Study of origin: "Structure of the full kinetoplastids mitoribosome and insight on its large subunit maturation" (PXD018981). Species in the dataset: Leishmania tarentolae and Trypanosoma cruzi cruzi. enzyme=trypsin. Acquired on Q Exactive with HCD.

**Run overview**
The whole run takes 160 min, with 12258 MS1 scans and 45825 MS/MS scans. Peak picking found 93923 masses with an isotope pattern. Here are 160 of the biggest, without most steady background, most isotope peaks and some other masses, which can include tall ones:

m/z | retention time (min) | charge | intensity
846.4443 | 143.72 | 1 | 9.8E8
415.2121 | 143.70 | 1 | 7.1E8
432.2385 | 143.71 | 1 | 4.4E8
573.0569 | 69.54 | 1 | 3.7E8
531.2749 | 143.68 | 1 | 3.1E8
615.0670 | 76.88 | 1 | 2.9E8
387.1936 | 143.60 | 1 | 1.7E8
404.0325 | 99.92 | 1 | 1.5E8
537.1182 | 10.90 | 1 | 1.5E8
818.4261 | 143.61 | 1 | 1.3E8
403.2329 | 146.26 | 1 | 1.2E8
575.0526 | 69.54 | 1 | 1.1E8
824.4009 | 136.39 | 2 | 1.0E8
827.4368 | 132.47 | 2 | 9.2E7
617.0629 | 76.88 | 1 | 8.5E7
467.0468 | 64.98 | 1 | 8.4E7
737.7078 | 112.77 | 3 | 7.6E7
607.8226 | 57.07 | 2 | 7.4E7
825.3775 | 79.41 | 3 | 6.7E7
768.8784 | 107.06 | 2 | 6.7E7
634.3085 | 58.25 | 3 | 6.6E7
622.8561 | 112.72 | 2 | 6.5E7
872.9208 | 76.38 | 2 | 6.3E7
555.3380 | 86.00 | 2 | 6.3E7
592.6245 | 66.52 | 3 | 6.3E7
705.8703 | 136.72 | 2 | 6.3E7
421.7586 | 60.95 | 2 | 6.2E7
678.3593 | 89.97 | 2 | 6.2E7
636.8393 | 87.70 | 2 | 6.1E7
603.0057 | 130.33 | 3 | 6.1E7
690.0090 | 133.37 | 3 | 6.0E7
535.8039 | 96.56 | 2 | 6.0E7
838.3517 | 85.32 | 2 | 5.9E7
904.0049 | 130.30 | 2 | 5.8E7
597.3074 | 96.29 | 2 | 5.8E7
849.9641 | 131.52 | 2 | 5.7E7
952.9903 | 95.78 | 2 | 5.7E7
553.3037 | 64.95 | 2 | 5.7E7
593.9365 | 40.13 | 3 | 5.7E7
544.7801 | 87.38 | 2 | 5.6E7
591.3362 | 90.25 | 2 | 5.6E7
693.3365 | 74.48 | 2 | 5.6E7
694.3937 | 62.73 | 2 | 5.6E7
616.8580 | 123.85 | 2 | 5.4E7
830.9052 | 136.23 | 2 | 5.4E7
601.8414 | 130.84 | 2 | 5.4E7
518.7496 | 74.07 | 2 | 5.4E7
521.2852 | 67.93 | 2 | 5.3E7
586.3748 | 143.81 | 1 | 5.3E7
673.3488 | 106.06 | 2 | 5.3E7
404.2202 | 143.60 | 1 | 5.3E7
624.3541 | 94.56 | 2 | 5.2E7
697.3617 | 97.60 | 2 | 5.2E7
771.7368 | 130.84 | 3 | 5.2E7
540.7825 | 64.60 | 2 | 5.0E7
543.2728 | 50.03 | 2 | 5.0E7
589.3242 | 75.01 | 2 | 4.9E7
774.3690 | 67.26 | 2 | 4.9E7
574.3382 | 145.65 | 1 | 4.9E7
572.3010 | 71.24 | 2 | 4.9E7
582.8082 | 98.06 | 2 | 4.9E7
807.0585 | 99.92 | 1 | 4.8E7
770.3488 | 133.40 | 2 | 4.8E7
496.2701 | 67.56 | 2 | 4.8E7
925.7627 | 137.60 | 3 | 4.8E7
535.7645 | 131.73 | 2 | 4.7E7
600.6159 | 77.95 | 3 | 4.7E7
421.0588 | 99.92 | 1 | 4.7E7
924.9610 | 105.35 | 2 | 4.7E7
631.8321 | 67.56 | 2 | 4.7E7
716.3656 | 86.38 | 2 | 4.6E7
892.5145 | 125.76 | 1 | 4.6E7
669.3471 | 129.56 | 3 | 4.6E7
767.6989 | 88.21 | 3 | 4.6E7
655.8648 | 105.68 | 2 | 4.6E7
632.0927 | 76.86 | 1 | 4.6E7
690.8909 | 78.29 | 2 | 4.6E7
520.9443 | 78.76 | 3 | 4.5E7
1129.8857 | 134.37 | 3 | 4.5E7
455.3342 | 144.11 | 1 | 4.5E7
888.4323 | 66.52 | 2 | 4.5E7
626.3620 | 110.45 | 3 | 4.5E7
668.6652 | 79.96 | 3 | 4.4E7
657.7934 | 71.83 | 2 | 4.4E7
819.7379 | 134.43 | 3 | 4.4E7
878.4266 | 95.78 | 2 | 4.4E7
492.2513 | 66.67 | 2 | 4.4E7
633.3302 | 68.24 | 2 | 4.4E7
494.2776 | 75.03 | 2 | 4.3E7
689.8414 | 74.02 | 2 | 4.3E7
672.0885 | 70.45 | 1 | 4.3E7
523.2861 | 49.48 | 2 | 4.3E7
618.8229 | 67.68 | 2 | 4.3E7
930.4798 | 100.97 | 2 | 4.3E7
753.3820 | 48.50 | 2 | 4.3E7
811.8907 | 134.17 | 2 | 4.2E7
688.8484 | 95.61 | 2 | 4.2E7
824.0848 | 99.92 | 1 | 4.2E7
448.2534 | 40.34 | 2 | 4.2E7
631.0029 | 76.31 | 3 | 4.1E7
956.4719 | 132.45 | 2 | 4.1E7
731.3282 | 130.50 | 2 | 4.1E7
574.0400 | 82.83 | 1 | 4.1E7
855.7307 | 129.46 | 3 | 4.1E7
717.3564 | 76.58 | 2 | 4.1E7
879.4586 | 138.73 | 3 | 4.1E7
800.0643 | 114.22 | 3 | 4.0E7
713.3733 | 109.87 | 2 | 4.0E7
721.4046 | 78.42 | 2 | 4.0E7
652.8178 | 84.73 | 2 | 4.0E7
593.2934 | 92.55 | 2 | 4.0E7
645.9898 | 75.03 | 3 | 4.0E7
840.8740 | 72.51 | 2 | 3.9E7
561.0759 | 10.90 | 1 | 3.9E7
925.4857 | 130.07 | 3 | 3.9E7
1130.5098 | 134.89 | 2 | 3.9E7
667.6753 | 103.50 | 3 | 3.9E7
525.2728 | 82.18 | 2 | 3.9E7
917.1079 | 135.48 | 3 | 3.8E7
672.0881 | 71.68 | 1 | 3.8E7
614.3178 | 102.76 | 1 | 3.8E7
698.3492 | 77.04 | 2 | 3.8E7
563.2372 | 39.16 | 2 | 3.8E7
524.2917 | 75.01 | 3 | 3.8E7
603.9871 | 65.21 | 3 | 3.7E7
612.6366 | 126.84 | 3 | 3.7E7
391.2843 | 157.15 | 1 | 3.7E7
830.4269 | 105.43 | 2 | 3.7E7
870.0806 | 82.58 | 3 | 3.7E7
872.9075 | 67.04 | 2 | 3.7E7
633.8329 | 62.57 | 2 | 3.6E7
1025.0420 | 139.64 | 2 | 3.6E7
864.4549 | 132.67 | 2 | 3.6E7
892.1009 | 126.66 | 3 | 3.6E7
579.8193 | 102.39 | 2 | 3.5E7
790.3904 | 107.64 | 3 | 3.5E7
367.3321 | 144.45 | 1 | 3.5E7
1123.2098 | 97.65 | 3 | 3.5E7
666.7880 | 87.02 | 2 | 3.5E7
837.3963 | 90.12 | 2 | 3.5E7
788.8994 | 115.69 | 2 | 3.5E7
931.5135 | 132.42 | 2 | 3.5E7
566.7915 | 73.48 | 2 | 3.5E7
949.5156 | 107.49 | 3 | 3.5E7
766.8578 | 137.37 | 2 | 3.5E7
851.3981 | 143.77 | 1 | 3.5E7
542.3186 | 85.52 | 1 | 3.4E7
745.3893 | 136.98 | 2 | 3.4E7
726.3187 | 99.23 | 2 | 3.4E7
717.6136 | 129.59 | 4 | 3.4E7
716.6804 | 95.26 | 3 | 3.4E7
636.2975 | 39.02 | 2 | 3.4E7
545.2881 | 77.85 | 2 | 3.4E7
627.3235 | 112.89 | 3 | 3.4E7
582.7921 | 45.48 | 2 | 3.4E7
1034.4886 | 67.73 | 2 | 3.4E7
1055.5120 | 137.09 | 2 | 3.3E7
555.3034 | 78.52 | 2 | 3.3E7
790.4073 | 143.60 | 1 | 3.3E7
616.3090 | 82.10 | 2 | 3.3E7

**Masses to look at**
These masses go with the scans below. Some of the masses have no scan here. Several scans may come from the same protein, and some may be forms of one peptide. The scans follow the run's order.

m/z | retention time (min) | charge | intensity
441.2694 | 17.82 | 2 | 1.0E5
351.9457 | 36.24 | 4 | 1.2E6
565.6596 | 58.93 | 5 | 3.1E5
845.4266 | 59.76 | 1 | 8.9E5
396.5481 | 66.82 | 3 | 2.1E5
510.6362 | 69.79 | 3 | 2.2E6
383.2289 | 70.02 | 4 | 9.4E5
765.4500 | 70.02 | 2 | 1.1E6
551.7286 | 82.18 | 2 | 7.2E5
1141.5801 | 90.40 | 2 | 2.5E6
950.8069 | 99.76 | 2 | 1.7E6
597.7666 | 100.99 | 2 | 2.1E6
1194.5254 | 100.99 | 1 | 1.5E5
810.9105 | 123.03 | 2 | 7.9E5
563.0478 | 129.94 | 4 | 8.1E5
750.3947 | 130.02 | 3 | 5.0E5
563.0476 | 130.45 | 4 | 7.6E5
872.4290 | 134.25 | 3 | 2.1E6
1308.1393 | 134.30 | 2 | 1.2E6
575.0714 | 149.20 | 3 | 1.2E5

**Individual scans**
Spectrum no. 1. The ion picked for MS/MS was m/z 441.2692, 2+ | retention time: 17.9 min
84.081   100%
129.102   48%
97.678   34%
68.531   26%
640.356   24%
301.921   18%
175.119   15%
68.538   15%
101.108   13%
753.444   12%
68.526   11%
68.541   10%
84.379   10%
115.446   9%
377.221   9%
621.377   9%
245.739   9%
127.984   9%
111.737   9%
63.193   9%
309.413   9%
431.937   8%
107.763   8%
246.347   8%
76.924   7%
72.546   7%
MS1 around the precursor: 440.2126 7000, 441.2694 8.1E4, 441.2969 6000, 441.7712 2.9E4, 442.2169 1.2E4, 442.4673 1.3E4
Leading candidate: none found

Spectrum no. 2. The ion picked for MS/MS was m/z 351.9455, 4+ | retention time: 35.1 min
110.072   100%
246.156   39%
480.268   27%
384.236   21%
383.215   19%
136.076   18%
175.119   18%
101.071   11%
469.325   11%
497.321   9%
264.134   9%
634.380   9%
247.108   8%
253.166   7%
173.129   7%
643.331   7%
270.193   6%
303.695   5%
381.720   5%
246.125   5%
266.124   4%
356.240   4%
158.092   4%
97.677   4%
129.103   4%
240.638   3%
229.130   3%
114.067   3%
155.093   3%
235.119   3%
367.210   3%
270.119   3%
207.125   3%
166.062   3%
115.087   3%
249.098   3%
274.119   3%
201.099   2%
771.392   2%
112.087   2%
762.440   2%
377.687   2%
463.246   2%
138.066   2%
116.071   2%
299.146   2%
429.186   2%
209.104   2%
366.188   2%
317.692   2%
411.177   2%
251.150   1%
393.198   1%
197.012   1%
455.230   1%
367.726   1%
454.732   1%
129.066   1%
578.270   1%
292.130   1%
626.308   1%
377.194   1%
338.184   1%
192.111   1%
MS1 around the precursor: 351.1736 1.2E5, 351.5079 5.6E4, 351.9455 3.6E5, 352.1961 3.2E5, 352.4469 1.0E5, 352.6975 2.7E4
Leading candidate: unassigned

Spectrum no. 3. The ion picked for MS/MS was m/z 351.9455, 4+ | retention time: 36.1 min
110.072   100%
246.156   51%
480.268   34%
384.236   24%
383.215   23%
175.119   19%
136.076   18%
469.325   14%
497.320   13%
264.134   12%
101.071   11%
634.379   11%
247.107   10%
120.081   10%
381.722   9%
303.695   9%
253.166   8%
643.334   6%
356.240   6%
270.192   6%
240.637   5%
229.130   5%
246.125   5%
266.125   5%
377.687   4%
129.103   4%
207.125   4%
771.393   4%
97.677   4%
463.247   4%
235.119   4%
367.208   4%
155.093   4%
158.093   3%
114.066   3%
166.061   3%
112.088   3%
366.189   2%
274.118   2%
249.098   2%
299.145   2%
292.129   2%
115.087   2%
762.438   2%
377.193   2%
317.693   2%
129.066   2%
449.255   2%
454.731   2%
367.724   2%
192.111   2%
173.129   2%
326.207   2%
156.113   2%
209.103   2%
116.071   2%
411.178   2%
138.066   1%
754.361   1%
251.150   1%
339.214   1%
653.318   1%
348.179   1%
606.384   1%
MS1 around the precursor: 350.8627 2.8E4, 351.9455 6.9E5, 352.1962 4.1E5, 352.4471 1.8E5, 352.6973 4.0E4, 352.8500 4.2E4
Leading candidate: SHVRGIVAPDEPK, very weak
Protein: ADG2 (ECC02_000780, A0A7J6YHM9, Trypanosoma cruzi), if the peptide is right
Ion assignments:
immonium H	110.072
immonium R-NH3	112.088
y(1)-H2O	129.103
b(4)^2+	240.637
y(9)-NH3^2+	454.731
y(9)^2+	463.247
b(4)	480.268

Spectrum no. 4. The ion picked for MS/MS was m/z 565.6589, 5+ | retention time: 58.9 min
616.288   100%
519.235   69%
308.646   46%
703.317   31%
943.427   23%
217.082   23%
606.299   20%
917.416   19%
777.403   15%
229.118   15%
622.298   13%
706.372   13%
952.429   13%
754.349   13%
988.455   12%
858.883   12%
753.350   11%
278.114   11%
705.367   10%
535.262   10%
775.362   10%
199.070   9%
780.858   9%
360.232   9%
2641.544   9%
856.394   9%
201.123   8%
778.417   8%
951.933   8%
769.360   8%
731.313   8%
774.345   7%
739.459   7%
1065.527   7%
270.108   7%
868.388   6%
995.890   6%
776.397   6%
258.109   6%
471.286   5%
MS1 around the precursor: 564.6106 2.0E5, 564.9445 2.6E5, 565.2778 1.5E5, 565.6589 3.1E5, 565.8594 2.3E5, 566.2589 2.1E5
Leading candidate: no reliable match

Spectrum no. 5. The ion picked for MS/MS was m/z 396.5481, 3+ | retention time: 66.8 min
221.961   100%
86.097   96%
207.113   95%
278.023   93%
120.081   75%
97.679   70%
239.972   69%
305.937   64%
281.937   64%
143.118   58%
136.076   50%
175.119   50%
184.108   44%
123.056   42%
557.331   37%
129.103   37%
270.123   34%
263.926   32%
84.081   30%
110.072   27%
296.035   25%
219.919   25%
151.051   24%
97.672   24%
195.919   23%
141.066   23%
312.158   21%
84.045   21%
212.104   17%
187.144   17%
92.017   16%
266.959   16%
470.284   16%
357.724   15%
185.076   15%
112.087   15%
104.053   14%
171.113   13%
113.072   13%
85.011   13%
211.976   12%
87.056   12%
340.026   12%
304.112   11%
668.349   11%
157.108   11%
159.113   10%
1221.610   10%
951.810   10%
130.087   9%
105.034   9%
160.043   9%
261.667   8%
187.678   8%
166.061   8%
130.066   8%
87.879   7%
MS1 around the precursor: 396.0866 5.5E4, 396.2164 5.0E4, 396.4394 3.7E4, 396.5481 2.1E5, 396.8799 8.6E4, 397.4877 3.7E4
Leading candidate: unidentified

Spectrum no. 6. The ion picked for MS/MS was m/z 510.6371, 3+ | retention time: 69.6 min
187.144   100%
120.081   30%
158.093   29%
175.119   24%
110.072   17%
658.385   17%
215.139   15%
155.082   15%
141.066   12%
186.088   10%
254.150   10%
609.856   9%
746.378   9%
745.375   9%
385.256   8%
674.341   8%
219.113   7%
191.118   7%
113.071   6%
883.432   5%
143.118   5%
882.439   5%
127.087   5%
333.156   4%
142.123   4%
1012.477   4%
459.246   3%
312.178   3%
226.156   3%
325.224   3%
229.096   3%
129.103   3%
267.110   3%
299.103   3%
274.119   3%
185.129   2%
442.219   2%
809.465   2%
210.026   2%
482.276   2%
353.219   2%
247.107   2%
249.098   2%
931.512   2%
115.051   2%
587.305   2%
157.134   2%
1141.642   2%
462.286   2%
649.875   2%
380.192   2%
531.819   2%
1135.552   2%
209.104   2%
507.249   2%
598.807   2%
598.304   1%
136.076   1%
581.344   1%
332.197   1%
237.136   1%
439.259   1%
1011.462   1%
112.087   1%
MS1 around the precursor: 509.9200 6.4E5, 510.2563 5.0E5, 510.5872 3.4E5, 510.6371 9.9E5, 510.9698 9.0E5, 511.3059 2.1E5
Leading candidate: TLPGVVHGVREPLR, very strong
Protein: G domain-containing protein (LtaPh_3009700, A0A640KLT9)
Ion assignments:
immonium H	110.072
immonium R-NH3	112.087
internal PG-CO	127.087
internal PG	155.082
y(1)-NH3	158.093
y(1)	175.119
a(2)	187.144
b(2)	215.139
internal VH	237.136
internal PGV	254.150
internal PGVV	353.219
y(3)	385.256
y(12)^3+	439.259
y(8)^2+	482.276
y(9)^2+	531.819
y(10)^2+	581.344
y(11)^2+	609.856
y(12)-NH3^2+	649.875
y(12)^2+	658.385
y(7)-NH3	809.465
Likely co-fragmented peptide: NAFALEHASQFHR, 3+, precursor 509.92. Ions: b(2) 186.088, y(2) 312.178, b(3) 333.156, y(3) 459.246, y(4) 587.305, y(5) 674.341, y(6) 745.375, y(7) 882.439

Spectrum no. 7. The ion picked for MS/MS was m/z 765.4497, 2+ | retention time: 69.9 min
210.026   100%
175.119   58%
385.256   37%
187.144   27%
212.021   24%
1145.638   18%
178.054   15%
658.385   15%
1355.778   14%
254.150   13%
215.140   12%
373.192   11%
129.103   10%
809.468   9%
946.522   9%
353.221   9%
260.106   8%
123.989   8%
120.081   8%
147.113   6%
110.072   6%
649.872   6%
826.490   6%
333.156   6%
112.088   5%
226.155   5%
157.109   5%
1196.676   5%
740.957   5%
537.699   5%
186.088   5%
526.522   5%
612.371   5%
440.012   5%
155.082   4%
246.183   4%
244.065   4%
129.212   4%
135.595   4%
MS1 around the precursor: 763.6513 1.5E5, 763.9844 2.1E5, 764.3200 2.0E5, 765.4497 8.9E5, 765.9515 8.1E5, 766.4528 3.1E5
Same neutral mass as scan 6, in a different charge state and at about the same time. The peaks in common include that scan's b(2), y(1), y(3) and y(12)^2+.
Leading candidate: TLPGVVHGVREPLR, strong
Protein: G domain-containing protein (LtaPh_3009700, A0A640KLT9)
Ion assignments:
immonium H	110.072
immonium R-NH3	112.088
internal PG	155.082
y(1)-H2O	157.109
y(1)	175.119
a(2)	187.144
b(2)	215.140
internal PGV	254.150
internal PGVV	353.221
y(3)	385.256
y(12)-NH3^2+	649.872
y(12)^2+	658.385
y(7)-NH3	809.468
y(7)	826.490
y(8)-NH3	946.522
b(11)	1145.638
b(13)	1355.778

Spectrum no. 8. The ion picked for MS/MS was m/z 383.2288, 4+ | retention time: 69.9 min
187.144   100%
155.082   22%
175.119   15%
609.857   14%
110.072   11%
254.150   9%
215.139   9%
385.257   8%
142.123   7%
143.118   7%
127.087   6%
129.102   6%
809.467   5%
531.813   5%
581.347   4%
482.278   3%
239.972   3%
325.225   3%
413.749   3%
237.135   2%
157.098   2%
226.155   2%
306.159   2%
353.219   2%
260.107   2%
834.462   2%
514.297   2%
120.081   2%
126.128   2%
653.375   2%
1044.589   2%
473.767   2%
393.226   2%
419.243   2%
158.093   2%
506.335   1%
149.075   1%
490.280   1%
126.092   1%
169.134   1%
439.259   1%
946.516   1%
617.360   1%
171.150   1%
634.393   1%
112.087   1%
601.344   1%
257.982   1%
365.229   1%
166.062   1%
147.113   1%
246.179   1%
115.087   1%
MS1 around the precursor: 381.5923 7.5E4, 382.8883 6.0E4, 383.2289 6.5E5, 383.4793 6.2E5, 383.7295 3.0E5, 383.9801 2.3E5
The same neutral mass as scan 7, at another charge and at about the same time. Recurring here: scan 7's b(2), y(1) and y(3).
Leading candidate: TLPGVVHGVREPLR, very strong
Protein: G domain-containing protein (LtaPh_3009700, A0A640KLT9)
Ion assignments:
immonium H	110.072
immonium R-NH3	112.087
internal PG-CO	127.087
internal GV-CO	129.102
internal PG	155.082
internal GV	157.098
y(1)-NH3	158.093
y(1)	175.119
a(2)	187.144
b(2)	215.139
internal VH	237.135
internal PGV	254.150
internal PGVV	353.219
y(3)	385.257
internal GVVH	393.226
y(7)^2+	413.749
y(12)^3+	439.259
y(8)-NH3^2+	473.767
y(8)^2+	482.278
internal PGVVH	490.280
y(4)	514.297
y(9)^2+	531.813
y(10)^2+	581.347
y(11)-NH3^2+	601.344
y(11)^2+	609.857
y(5)-NH3	653.375
y(7)-NH3	809.467
y(8)-NH3	946.516

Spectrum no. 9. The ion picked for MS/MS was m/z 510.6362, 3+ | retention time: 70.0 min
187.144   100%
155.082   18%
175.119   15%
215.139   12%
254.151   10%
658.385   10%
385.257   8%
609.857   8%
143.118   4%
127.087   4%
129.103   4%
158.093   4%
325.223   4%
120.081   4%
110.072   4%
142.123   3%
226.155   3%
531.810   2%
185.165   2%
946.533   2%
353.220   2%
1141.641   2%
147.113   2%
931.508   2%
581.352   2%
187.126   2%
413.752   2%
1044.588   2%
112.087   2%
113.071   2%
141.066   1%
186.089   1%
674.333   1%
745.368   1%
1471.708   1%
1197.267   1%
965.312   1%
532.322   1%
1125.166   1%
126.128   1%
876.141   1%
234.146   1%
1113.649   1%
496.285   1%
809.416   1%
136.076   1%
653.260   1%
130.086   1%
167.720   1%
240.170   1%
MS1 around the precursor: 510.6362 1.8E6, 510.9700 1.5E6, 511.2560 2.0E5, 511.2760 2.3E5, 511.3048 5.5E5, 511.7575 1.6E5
The same neutral mass as scan 8, at another charge and at about the same time. Recurring here: that scan's b(2), y(1), y(3), y(7)^2+, y(9)^2+, y(10)^2+ and y(11)^2+.
Leading candidate: TLPGVVHGVREPLR, very strong
Protein: G domain-containing protein (LtaPh_3009700, A0A640KLT9)
Ion assignments:
immonium H	110.072
immonium R-NH3	112.087
internal PG-CO	127.087
internal PG	155.082
y(1)-NH3	158.093
y(1)	175.119
a(2)	187.144
b(2)	215.139
internal PGV	254.151
internal PGVV	353.220
y(3)	385.257
y(7)^2+	413.752
y(4)-H2O	496.285
y(9)^2+	531.810
y(10)^2+	581.352
y(11)^2+	609.857
y(12)^2+	658.385
y(8)-NH3	946.533

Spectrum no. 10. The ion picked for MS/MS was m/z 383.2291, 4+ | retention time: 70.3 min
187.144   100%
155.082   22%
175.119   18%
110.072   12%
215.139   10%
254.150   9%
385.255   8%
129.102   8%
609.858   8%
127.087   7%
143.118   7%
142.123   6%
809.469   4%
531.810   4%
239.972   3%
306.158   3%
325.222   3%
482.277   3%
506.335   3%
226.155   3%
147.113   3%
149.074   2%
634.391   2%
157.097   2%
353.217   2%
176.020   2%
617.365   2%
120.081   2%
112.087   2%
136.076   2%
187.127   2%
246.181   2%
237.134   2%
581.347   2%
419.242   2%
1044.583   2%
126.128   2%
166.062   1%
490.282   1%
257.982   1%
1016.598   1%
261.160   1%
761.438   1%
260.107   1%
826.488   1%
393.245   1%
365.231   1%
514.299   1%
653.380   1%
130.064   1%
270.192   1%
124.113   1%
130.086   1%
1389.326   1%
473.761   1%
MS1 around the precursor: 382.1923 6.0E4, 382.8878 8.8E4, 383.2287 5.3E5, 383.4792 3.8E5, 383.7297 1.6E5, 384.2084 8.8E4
Same neutral mass as scan 9, in a different charge state and at about the same time. Shared peaks include that scan's b(2), y(1), y(3), y(9)^2+, y(10)^2+ and y(11)^2+.
Leading candidate: TLPGVVHGVREPLR, very strong
Protein: G domain-containing protein (LtaPh_3009700, A0A640KLT9)
Ion assignments:
immonium H	110.072
immonium R-NH3	112.087
internal PG-CO	127.087
internal GV-CO	129.102
internal PG	155.082
internal GV	157.097
y(1)	175.119
a(2)	187.144
b(2)	215.139
internal VH	237.134
internal PGV	254.150
y(2)-H2O	270.192
internal PGVV	353.217
y(3)	385.255
y(8)-NH3^2+	473.761
y(8)^2+	482.277
y(4)	514.299
y(9)^2+	531.810
y(10)^2+	581.347
y(11)^2+	609.858
y(5)-NH3	653.380
b(8)	761.438
y(7)-NH3	809.469
y(7)	826.488
b(10)	1016.598

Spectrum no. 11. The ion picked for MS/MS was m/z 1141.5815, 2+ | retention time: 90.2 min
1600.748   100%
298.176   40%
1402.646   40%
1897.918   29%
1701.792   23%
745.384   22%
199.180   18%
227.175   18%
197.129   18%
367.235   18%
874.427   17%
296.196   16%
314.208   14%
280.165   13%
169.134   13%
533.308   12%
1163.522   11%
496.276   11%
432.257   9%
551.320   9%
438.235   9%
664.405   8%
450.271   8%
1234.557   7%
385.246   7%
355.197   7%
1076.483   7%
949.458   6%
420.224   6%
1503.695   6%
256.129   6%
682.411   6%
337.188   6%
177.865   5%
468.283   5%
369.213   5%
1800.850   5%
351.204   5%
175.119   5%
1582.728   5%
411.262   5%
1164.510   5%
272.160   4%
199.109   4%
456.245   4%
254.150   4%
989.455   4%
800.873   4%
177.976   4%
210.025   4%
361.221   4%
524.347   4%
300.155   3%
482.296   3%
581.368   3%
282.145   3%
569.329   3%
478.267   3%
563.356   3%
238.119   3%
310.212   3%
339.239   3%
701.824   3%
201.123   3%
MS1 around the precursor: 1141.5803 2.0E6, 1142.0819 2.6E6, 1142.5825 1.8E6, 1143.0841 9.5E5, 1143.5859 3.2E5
Leading candidate: LISAPVTPTPAASSDEPSEASVR, very strong
Protein: G domain-containing protein (LtaPh_3009700, A0A640KLT9)
Ion assignments:
internal PV-CO	169.134
y(1)	175.119
internal PV	197.129
internal TP	199.109
a(2)	199.180
internal IS	201.123
b(2)	227.175
internal SAP-H2O	238.119
internal ISA-H2O	254.150
internal SAP	256.129
internal ISA	272.160
internal PVT-H2O	280.165
internal TPT-H2O	282.145
b(3)-H2O	296.196
internal PVT	298.176
internal TPT	300.155
b(3)	314.208
internal SAPV	355.197
y(3)	361.221
b(4)-H2O	367.235
internal ISAP	369.213
b(4)	385.246
y(4)	432.257
internal PTPAA	438.235
b(5)	482.296
internal PVTPT	496.276
b(6)-H2O	563.356
b(6)	581.368
b(7)-H2O	664.405
b(7)	682.411
y(14)^2+	701.824
y(7)	745.384
y(16)^2+	800.873
y(8)	874.427
y(19)^2+	949.458
y(9)	989.455
y(10)	1076.483
y(11)	1163.522
y(12)	1234.557
y(14)	1402.646
y(15)	1503.695
y(16)-H2O	1582.728
y(16)	1600.748
y(17)	1701.792
y(18)	1800.850
y(19)	1897.918

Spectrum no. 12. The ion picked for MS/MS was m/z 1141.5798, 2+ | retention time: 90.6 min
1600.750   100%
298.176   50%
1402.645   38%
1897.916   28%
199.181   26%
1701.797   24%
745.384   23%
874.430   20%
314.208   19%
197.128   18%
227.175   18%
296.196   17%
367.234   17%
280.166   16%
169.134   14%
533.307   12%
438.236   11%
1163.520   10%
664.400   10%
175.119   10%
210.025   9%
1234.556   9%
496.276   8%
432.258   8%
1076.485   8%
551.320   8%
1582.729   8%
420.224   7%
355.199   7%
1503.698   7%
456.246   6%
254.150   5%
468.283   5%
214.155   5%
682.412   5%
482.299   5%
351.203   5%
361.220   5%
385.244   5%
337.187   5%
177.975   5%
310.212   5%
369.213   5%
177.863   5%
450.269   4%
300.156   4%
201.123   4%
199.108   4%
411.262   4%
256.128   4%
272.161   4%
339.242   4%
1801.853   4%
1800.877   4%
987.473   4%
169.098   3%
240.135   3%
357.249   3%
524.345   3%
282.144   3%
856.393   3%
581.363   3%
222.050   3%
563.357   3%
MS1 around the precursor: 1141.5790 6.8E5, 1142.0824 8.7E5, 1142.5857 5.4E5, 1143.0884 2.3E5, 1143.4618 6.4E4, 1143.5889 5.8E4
Same precursor as scan 11 and at about the same time. Shared peaks include that scan's y(11), y(12), y(14), y(15), y(16), y(17), y(18) and y(19).
Leading candidate: LISAPVTPTPAASSDEPSEASVR, very strong
Protein: G domain-containing protein (LtaPh_3009700, A0A640KLT9)
Ion assignments:
internal AP	169.098
internal PV-CO	169.134
y(1)	175.119
internal PV	197.128
internal TP	199.108
a(2)	199.181
internal IS	201.123
b(2)	227.175
internal PAA	240.135
internal ISA-H2O	254.150
internal SAP	256.128
internal ISA	272.161
internal PVT-H2O	280.166
internal TPT-H2O	282.144
b(3)-H2O	296.196
internal PVT	298.176
internal TPT	300.156
b(3)	314.208
internal SAPV	355.199
a(4)	357.249
y(3)	361.220
b(4)-H2O	367.234
internal ISAP	369.213
b(4)	385.244
y(4)	432.258
internal PTPAA	438.236
b(5)	482.299
internal PVTPT	496.276
b(6)-H2O	563.357
b(6)	581.363
b(7)-H2O	664.400
b(7)	682.412
y(7)	745.384
y(8)	874.430
y(10)	1076.485
y(11)	1163.520
y(12)	1234.556
y(14)	1402.645
y(15)	1503.698
y(16)-H2O	1582.729
y(16)	1600.750
y(17)	1701.797
y(18)	1800.877
y(19)	1897.916

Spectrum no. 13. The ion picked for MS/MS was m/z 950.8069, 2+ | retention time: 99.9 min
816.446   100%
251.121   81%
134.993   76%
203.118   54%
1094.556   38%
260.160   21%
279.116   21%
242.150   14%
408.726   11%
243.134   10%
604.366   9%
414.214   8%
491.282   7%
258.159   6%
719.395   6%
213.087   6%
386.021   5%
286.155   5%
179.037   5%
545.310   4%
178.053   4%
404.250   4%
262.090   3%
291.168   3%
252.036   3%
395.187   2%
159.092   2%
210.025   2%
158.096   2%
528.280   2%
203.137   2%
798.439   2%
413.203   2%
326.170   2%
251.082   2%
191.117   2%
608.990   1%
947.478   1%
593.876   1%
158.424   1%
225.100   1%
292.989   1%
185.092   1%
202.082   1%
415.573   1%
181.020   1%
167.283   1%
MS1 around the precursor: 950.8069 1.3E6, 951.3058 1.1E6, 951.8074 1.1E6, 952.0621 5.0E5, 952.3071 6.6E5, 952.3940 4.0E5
Leading candidate: not identified

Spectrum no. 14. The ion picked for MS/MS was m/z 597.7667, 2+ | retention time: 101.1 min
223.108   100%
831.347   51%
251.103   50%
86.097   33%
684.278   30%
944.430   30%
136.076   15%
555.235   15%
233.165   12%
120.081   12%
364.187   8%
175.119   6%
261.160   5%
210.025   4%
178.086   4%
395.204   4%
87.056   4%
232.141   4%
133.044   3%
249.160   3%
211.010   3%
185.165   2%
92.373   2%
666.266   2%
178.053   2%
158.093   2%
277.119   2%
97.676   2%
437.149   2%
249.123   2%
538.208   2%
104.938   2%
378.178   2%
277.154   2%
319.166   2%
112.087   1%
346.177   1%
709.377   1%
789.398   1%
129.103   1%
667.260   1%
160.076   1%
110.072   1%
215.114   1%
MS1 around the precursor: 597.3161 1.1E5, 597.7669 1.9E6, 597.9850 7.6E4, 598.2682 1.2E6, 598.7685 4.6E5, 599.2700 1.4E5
Leading candidate: SYLFEC(+57.02)YGR, very strong
Protein: G domain-containing protein (LtaPh_3009700, A0A640KLT9)
Ion assignments:
immonium L/I	86.097
immonium R-NH3	112.087
immonium F	120.081
immonium C(cam)	133.044
immonium Y	136.076
y(1)-NH3	158.093
y(1)	175.119
y(2)-NH3	215.114
a(2)	223.108
y(2)	232.141
internal LF-CO	233.165
internal FE-CO	249.123
internal YL-CO	249.160
b(2)	251.103
internal LF	261.160
internal FE	277.119
internal YL	277.154
b(3)-H2O	346.177
b(3)	364.187
y(3)-NH3	378.178
y(3)	395.204
internal FEC(+57.02)	437.149
y(4)-NH3	538.208
y(4)	555.235
y(5)-H2O	666.266
y(5)	684.278
y(6)	831.347
y(7)	944.430

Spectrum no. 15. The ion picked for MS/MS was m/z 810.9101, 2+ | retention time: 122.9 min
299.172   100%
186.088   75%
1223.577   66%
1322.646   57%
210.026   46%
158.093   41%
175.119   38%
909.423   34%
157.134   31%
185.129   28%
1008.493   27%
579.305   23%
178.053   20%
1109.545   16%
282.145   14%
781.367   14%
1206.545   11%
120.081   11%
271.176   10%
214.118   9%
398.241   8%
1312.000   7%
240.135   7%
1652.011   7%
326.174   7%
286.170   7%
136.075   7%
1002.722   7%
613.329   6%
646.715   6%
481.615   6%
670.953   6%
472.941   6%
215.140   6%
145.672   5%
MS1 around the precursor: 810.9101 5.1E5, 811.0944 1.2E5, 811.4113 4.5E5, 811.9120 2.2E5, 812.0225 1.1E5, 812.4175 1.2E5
Leading candidate: NAIVNTVQSDAFWR, very strong
Protein: G domain-containing protein (LtaPh_3009700, A0A640KLT9)
Ion assignments:
immonium F	120.081
internal AI-CO	157.134
a(2)	158.093
y(1)	175.119
internal AI	185.129
b(2)	186.088
internal VN	214.118
a(3)	271.176
b(3)-NH3	282.145
b(3)	299.172
b(4)	398.241
y(4)	579.305
b(6)	613.329
y(6)	781.367
y(7)	909.423
y(8)	1008.493
y(9)	1109.545
y(10)-NH3	1206.545
y(10)	1223.577
y(11)	1322.646

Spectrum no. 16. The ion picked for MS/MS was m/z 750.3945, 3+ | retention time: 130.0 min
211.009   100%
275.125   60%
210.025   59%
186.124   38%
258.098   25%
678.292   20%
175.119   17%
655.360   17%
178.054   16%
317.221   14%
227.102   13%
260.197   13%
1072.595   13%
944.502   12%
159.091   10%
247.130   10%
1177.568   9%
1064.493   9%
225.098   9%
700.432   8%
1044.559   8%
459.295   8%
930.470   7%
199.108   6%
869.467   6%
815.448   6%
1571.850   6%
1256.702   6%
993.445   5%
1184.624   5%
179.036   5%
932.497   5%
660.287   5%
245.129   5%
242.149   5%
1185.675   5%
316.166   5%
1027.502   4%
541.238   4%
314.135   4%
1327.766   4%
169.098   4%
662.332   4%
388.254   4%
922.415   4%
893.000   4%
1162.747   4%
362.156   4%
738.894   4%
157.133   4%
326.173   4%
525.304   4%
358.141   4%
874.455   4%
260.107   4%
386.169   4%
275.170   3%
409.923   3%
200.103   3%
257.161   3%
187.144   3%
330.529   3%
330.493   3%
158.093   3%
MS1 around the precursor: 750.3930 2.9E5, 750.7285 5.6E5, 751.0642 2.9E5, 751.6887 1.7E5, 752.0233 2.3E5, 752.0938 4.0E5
Leading candidate: HHSASSAPFAALKEDLQAAGKL, very strong
Protein: G domain-containing protein (LtaPh_3009700, A0A640KLT9)
Ion assignments:
internal AAG	200.103
a(2)	247.130
internal AGK	257.161
y(2)	260.197
b(2)	275.125
internal APF	316.166
y(3)	317.221
b(3)	362.156
y(4)	388.254
y(5)	459.295
b(7)-H2O	660.287
b(7)	678.292
y(7)	700.432
y(8)	815.448
b(9)	922.415
y(9)	944.502
b(10)	993.445
b(11)	1064.493
y(10)	1072.595
b(12)	1177.568
y(11)	1185.675
y(12)	1256.702
y(13)	1327.766
y(15)	1571.850

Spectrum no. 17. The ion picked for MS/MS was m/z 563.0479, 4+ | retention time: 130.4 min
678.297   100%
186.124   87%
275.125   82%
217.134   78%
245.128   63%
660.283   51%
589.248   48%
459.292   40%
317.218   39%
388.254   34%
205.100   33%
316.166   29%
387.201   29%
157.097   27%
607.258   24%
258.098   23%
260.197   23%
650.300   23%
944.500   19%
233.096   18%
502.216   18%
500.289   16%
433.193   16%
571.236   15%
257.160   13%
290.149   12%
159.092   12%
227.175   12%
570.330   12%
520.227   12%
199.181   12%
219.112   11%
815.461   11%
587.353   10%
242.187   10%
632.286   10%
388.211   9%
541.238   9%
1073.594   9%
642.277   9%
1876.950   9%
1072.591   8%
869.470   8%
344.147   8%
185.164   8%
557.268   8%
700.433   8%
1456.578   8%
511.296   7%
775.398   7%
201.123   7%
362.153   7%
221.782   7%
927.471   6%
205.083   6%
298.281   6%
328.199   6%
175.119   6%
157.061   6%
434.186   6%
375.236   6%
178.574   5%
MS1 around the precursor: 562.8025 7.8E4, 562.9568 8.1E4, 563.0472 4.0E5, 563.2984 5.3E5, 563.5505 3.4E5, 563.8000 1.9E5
Same neutral mass as scan 16, at another charge and at about the same time. Recurring here: scan 16's y(2), y(3), y(4), y(5), y(7), y(8), y(9) and y(10).
Leading candidate: HHSASSAPFAALKEDLQAAGKL, very strong
Protein: G domain-containing protein (LtaPh_3009700, A0A640KLT9)
Ion assignments:
internal GK	186.124
internal PF-CO	217.134
internal FA	219.112
y(2)-H2O	242.187
internal PF	245.128
internal AGK	257.160
y(2)	260.197
b(2)	275.125
internal FAA	290.149
internal APF	316.166
y(3)	317.218
internal AAGK	328.199
b(3)-H2O	344.147
b(3)	362.153
internal APFA	387.201
y(4)	388.254
b(4)	433.193
y(5)	459.292
internal PFAAL	500.289
b(5)-H2O	502.216
b(5)	520.227
y(6)-NH3	570.330
y(6)	587.353
b(6)-H2O	589.248
b(6)	607.258
a(7)	650.300
b(7)-H2O	660.283
b(7)	678.297
y(7)	700.433
y(8)	815.461
y(9)-NH3	927.471
y(9)	944.500
y(10)	1072.591
y(10) isotope	1073.594

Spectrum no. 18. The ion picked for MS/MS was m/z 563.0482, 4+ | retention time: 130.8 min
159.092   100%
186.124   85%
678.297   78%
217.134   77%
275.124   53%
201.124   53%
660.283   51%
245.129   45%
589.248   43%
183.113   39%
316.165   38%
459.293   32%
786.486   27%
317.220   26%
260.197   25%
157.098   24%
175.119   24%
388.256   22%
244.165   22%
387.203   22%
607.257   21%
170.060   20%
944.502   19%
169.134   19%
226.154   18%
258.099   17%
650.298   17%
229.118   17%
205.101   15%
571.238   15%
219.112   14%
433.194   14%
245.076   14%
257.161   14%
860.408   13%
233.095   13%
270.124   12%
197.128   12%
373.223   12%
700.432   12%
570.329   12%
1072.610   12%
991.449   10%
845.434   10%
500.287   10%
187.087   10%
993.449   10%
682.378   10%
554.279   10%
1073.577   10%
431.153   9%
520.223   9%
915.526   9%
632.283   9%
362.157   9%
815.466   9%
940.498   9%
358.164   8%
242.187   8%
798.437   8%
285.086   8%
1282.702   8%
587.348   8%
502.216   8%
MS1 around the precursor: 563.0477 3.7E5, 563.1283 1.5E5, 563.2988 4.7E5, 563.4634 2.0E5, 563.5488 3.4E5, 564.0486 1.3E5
The same precursor as scan 17 and at about the same time. The peaks in common include that scan's y(3), y(4), y(5), y(6), y(7), y(8), y(9) and y(10).
Leading candidate: HHSASSAPFAALKEDLQAAGKL, very strong
Protein: G domain-containing protein (LtaPh_3009700, A0A640KLT9)
Ion assignments:
y(2)-H2O	242.187
internal AGK	257.161
y(2)	260.197
b(2)	275.124
internal APF	316.165
y(3)	317.220
b(3)	362.157
internal APFA	387.203
y(4)	388.256
b(4)	433.194
y(5)	459.293
internal PFAAL	500.287
b(5)-H2O	502.216
b(5)	520.223
y(6)-NH3	570.329
y(6)	587.348
b(6)-H2O	589.248
b(6)	607.257
a(7)	650.298
b(7)-H2O	660.283
b(7)	678.297
y(7)	700.432
y(8)-NH3	798.437
y(8)	815.466
y(9)	944.502
b(10)	993.449
y(10)	1072.610

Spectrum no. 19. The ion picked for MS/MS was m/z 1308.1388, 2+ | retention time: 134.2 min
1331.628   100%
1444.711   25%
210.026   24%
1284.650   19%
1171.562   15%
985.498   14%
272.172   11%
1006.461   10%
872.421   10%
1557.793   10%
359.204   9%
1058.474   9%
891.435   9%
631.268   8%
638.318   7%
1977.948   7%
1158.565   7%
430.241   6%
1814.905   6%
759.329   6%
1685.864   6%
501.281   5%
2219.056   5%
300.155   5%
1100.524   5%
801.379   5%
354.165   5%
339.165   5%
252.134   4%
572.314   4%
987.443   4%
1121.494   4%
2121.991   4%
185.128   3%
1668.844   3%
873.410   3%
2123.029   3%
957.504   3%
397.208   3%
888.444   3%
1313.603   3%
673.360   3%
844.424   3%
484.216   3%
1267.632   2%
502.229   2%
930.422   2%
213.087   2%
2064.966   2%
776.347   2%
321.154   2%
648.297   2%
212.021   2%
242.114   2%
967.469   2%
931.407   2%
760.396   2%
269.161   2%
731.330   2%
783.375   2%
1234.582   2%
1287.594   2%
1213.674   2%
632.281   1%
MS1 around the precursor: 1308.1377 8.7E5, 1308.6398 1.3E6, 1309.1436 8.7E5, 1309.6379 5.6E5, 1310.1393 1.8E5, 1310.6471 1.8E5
Leading candidate: ALDPPGSYEQLLPLDDMSTAAASPR, very strong
Protein: G domain-containing protein (LtaPh_3009700, A0A640KLT9)
Ion assignments:
b(2)	185.128
internal DP	213.087
internal PGS	242.114
internal PPG	252.134
y(2)	272.172
b(3)	300.155
internal PPGS	339.165
y(3)	359.204
b(4)	397.208
y(4)	430.241
y(5)	501.281
internal PPGSY	502.229
y(6)	572.314
internal PPGSYE	631.268
b(7)	638.318
y(7)	673.360
y(8)	760.396
b(8)-H2O	783.375
b(8)	801.379
y(9)	891.435
b(9)	930.422
y(10)	1006.461
b(10)	1058.474
y(11)	1121.494
y(22)^2+	1158.565
b(11)	1171.562
y(12)	1234.582
b(12)-NH3	1267.632
b(12)	1284.650
y(13)-H2O	1313.603
y(13)	1331.628
y(14)	1444.711
y(15)	1557.793
y(16)-NH3	1668.844
y(16)	1685.864
y(17)	1814.905
y(18)	1977.948
y(19)	2064.966
y(20)	2121.991
y(21)	2219.056

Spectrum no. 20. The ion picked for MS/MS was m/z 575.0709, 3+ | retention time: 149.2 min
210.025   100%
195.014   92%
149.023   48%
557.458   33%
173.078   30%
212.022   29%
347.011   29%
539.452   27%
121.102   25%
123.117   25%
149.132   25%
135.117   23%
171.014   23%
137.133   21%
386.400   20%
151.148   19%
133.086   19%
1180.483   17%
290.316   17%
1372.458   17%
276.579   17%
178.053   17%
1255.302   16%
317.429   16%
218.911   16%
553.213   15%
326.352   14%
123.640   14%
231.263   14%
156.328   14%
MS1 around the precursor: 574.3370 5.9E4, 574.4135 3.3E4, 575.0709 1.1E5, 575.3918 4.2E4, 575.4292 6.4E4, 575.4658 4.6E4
Leading candidate: unassigned

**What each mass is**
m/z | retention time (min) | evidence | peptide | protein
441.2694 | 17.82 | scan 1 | unknown | -
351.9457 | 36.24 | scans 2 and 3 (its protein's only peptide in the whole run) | SHVRGIVAPDEPK (only a guess) | ADG2 (A0A7J6YHM9), if the peptide is right (rests on one peptide)
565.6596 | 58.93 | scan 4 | unknown | -
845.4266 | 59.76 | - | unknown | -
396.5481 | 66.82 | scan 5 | unknown | -
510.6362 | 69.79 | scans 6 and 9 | TLPGVVHGVREPLR | G domain-containing protein (A0A640KLT9)
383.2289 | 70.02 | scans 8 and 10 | TLPGVVHGVREPLR | G domain-containing protein (A0A640KLT9)
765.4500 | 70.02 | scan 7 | TLPGVVHGVREPLR | G domain-containing protein (A0A640KLT9)
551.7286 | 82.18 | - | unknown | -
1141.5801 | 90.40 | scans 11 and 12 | LISAPVTPTPAASSDEPSEASVR | G domain-containing protein (A0A640KLT9)
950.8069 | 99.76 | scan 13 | unknown | -
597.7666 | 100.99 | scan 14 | SYLFEC(+57.02)YGR | G domain-containing protein (A0A640KLT9)
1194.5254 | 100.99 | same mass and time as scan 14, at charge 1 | SYLFEC(+57.02)YGR | G domain-containing protein (A0A640KLT9)
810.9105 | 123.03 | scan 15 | NAIVNTVQSDAFWR | G domain-containing protein (A0A640KLT9)
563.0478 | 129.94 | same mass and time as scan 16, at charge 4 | HHSASSAPFAALKEDLQAAGKL | G domain-containing protein (A0A640KLT9)
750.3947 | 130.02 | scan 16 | HHSASSAPFAALKEDLQAAGKL | G domain-containing protein (A0A640KLT9)
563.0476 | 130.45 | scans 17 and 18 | HHSASSAPFAALKEDLQAAGKL | G domain-containing protein (A0A640KLT9)
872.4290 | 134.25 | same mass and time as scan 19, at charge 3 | ALDPPGSYEQLLPLDDMSTAAASPR | G domain-containing protein (A0A640KLT9)
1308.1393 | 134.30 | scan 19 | ALDPPGSYEQLLPLDDMSTAAASPR | G domain-containing protein (A0A640KLT9)
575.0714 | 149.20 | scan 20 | unknown | -

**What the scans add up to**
- Scans 6, 7, 8, 9, 10, 11, 12, 14, 15, 16, 17, 18 and 19: 6 peptides of G domain-containing protein (LtaPh_3009700, A0A640KLT9). These scans cover residues 801-814, 820-844, 850-858, 891-904, 944-966 and 976-997 of its 997 residues.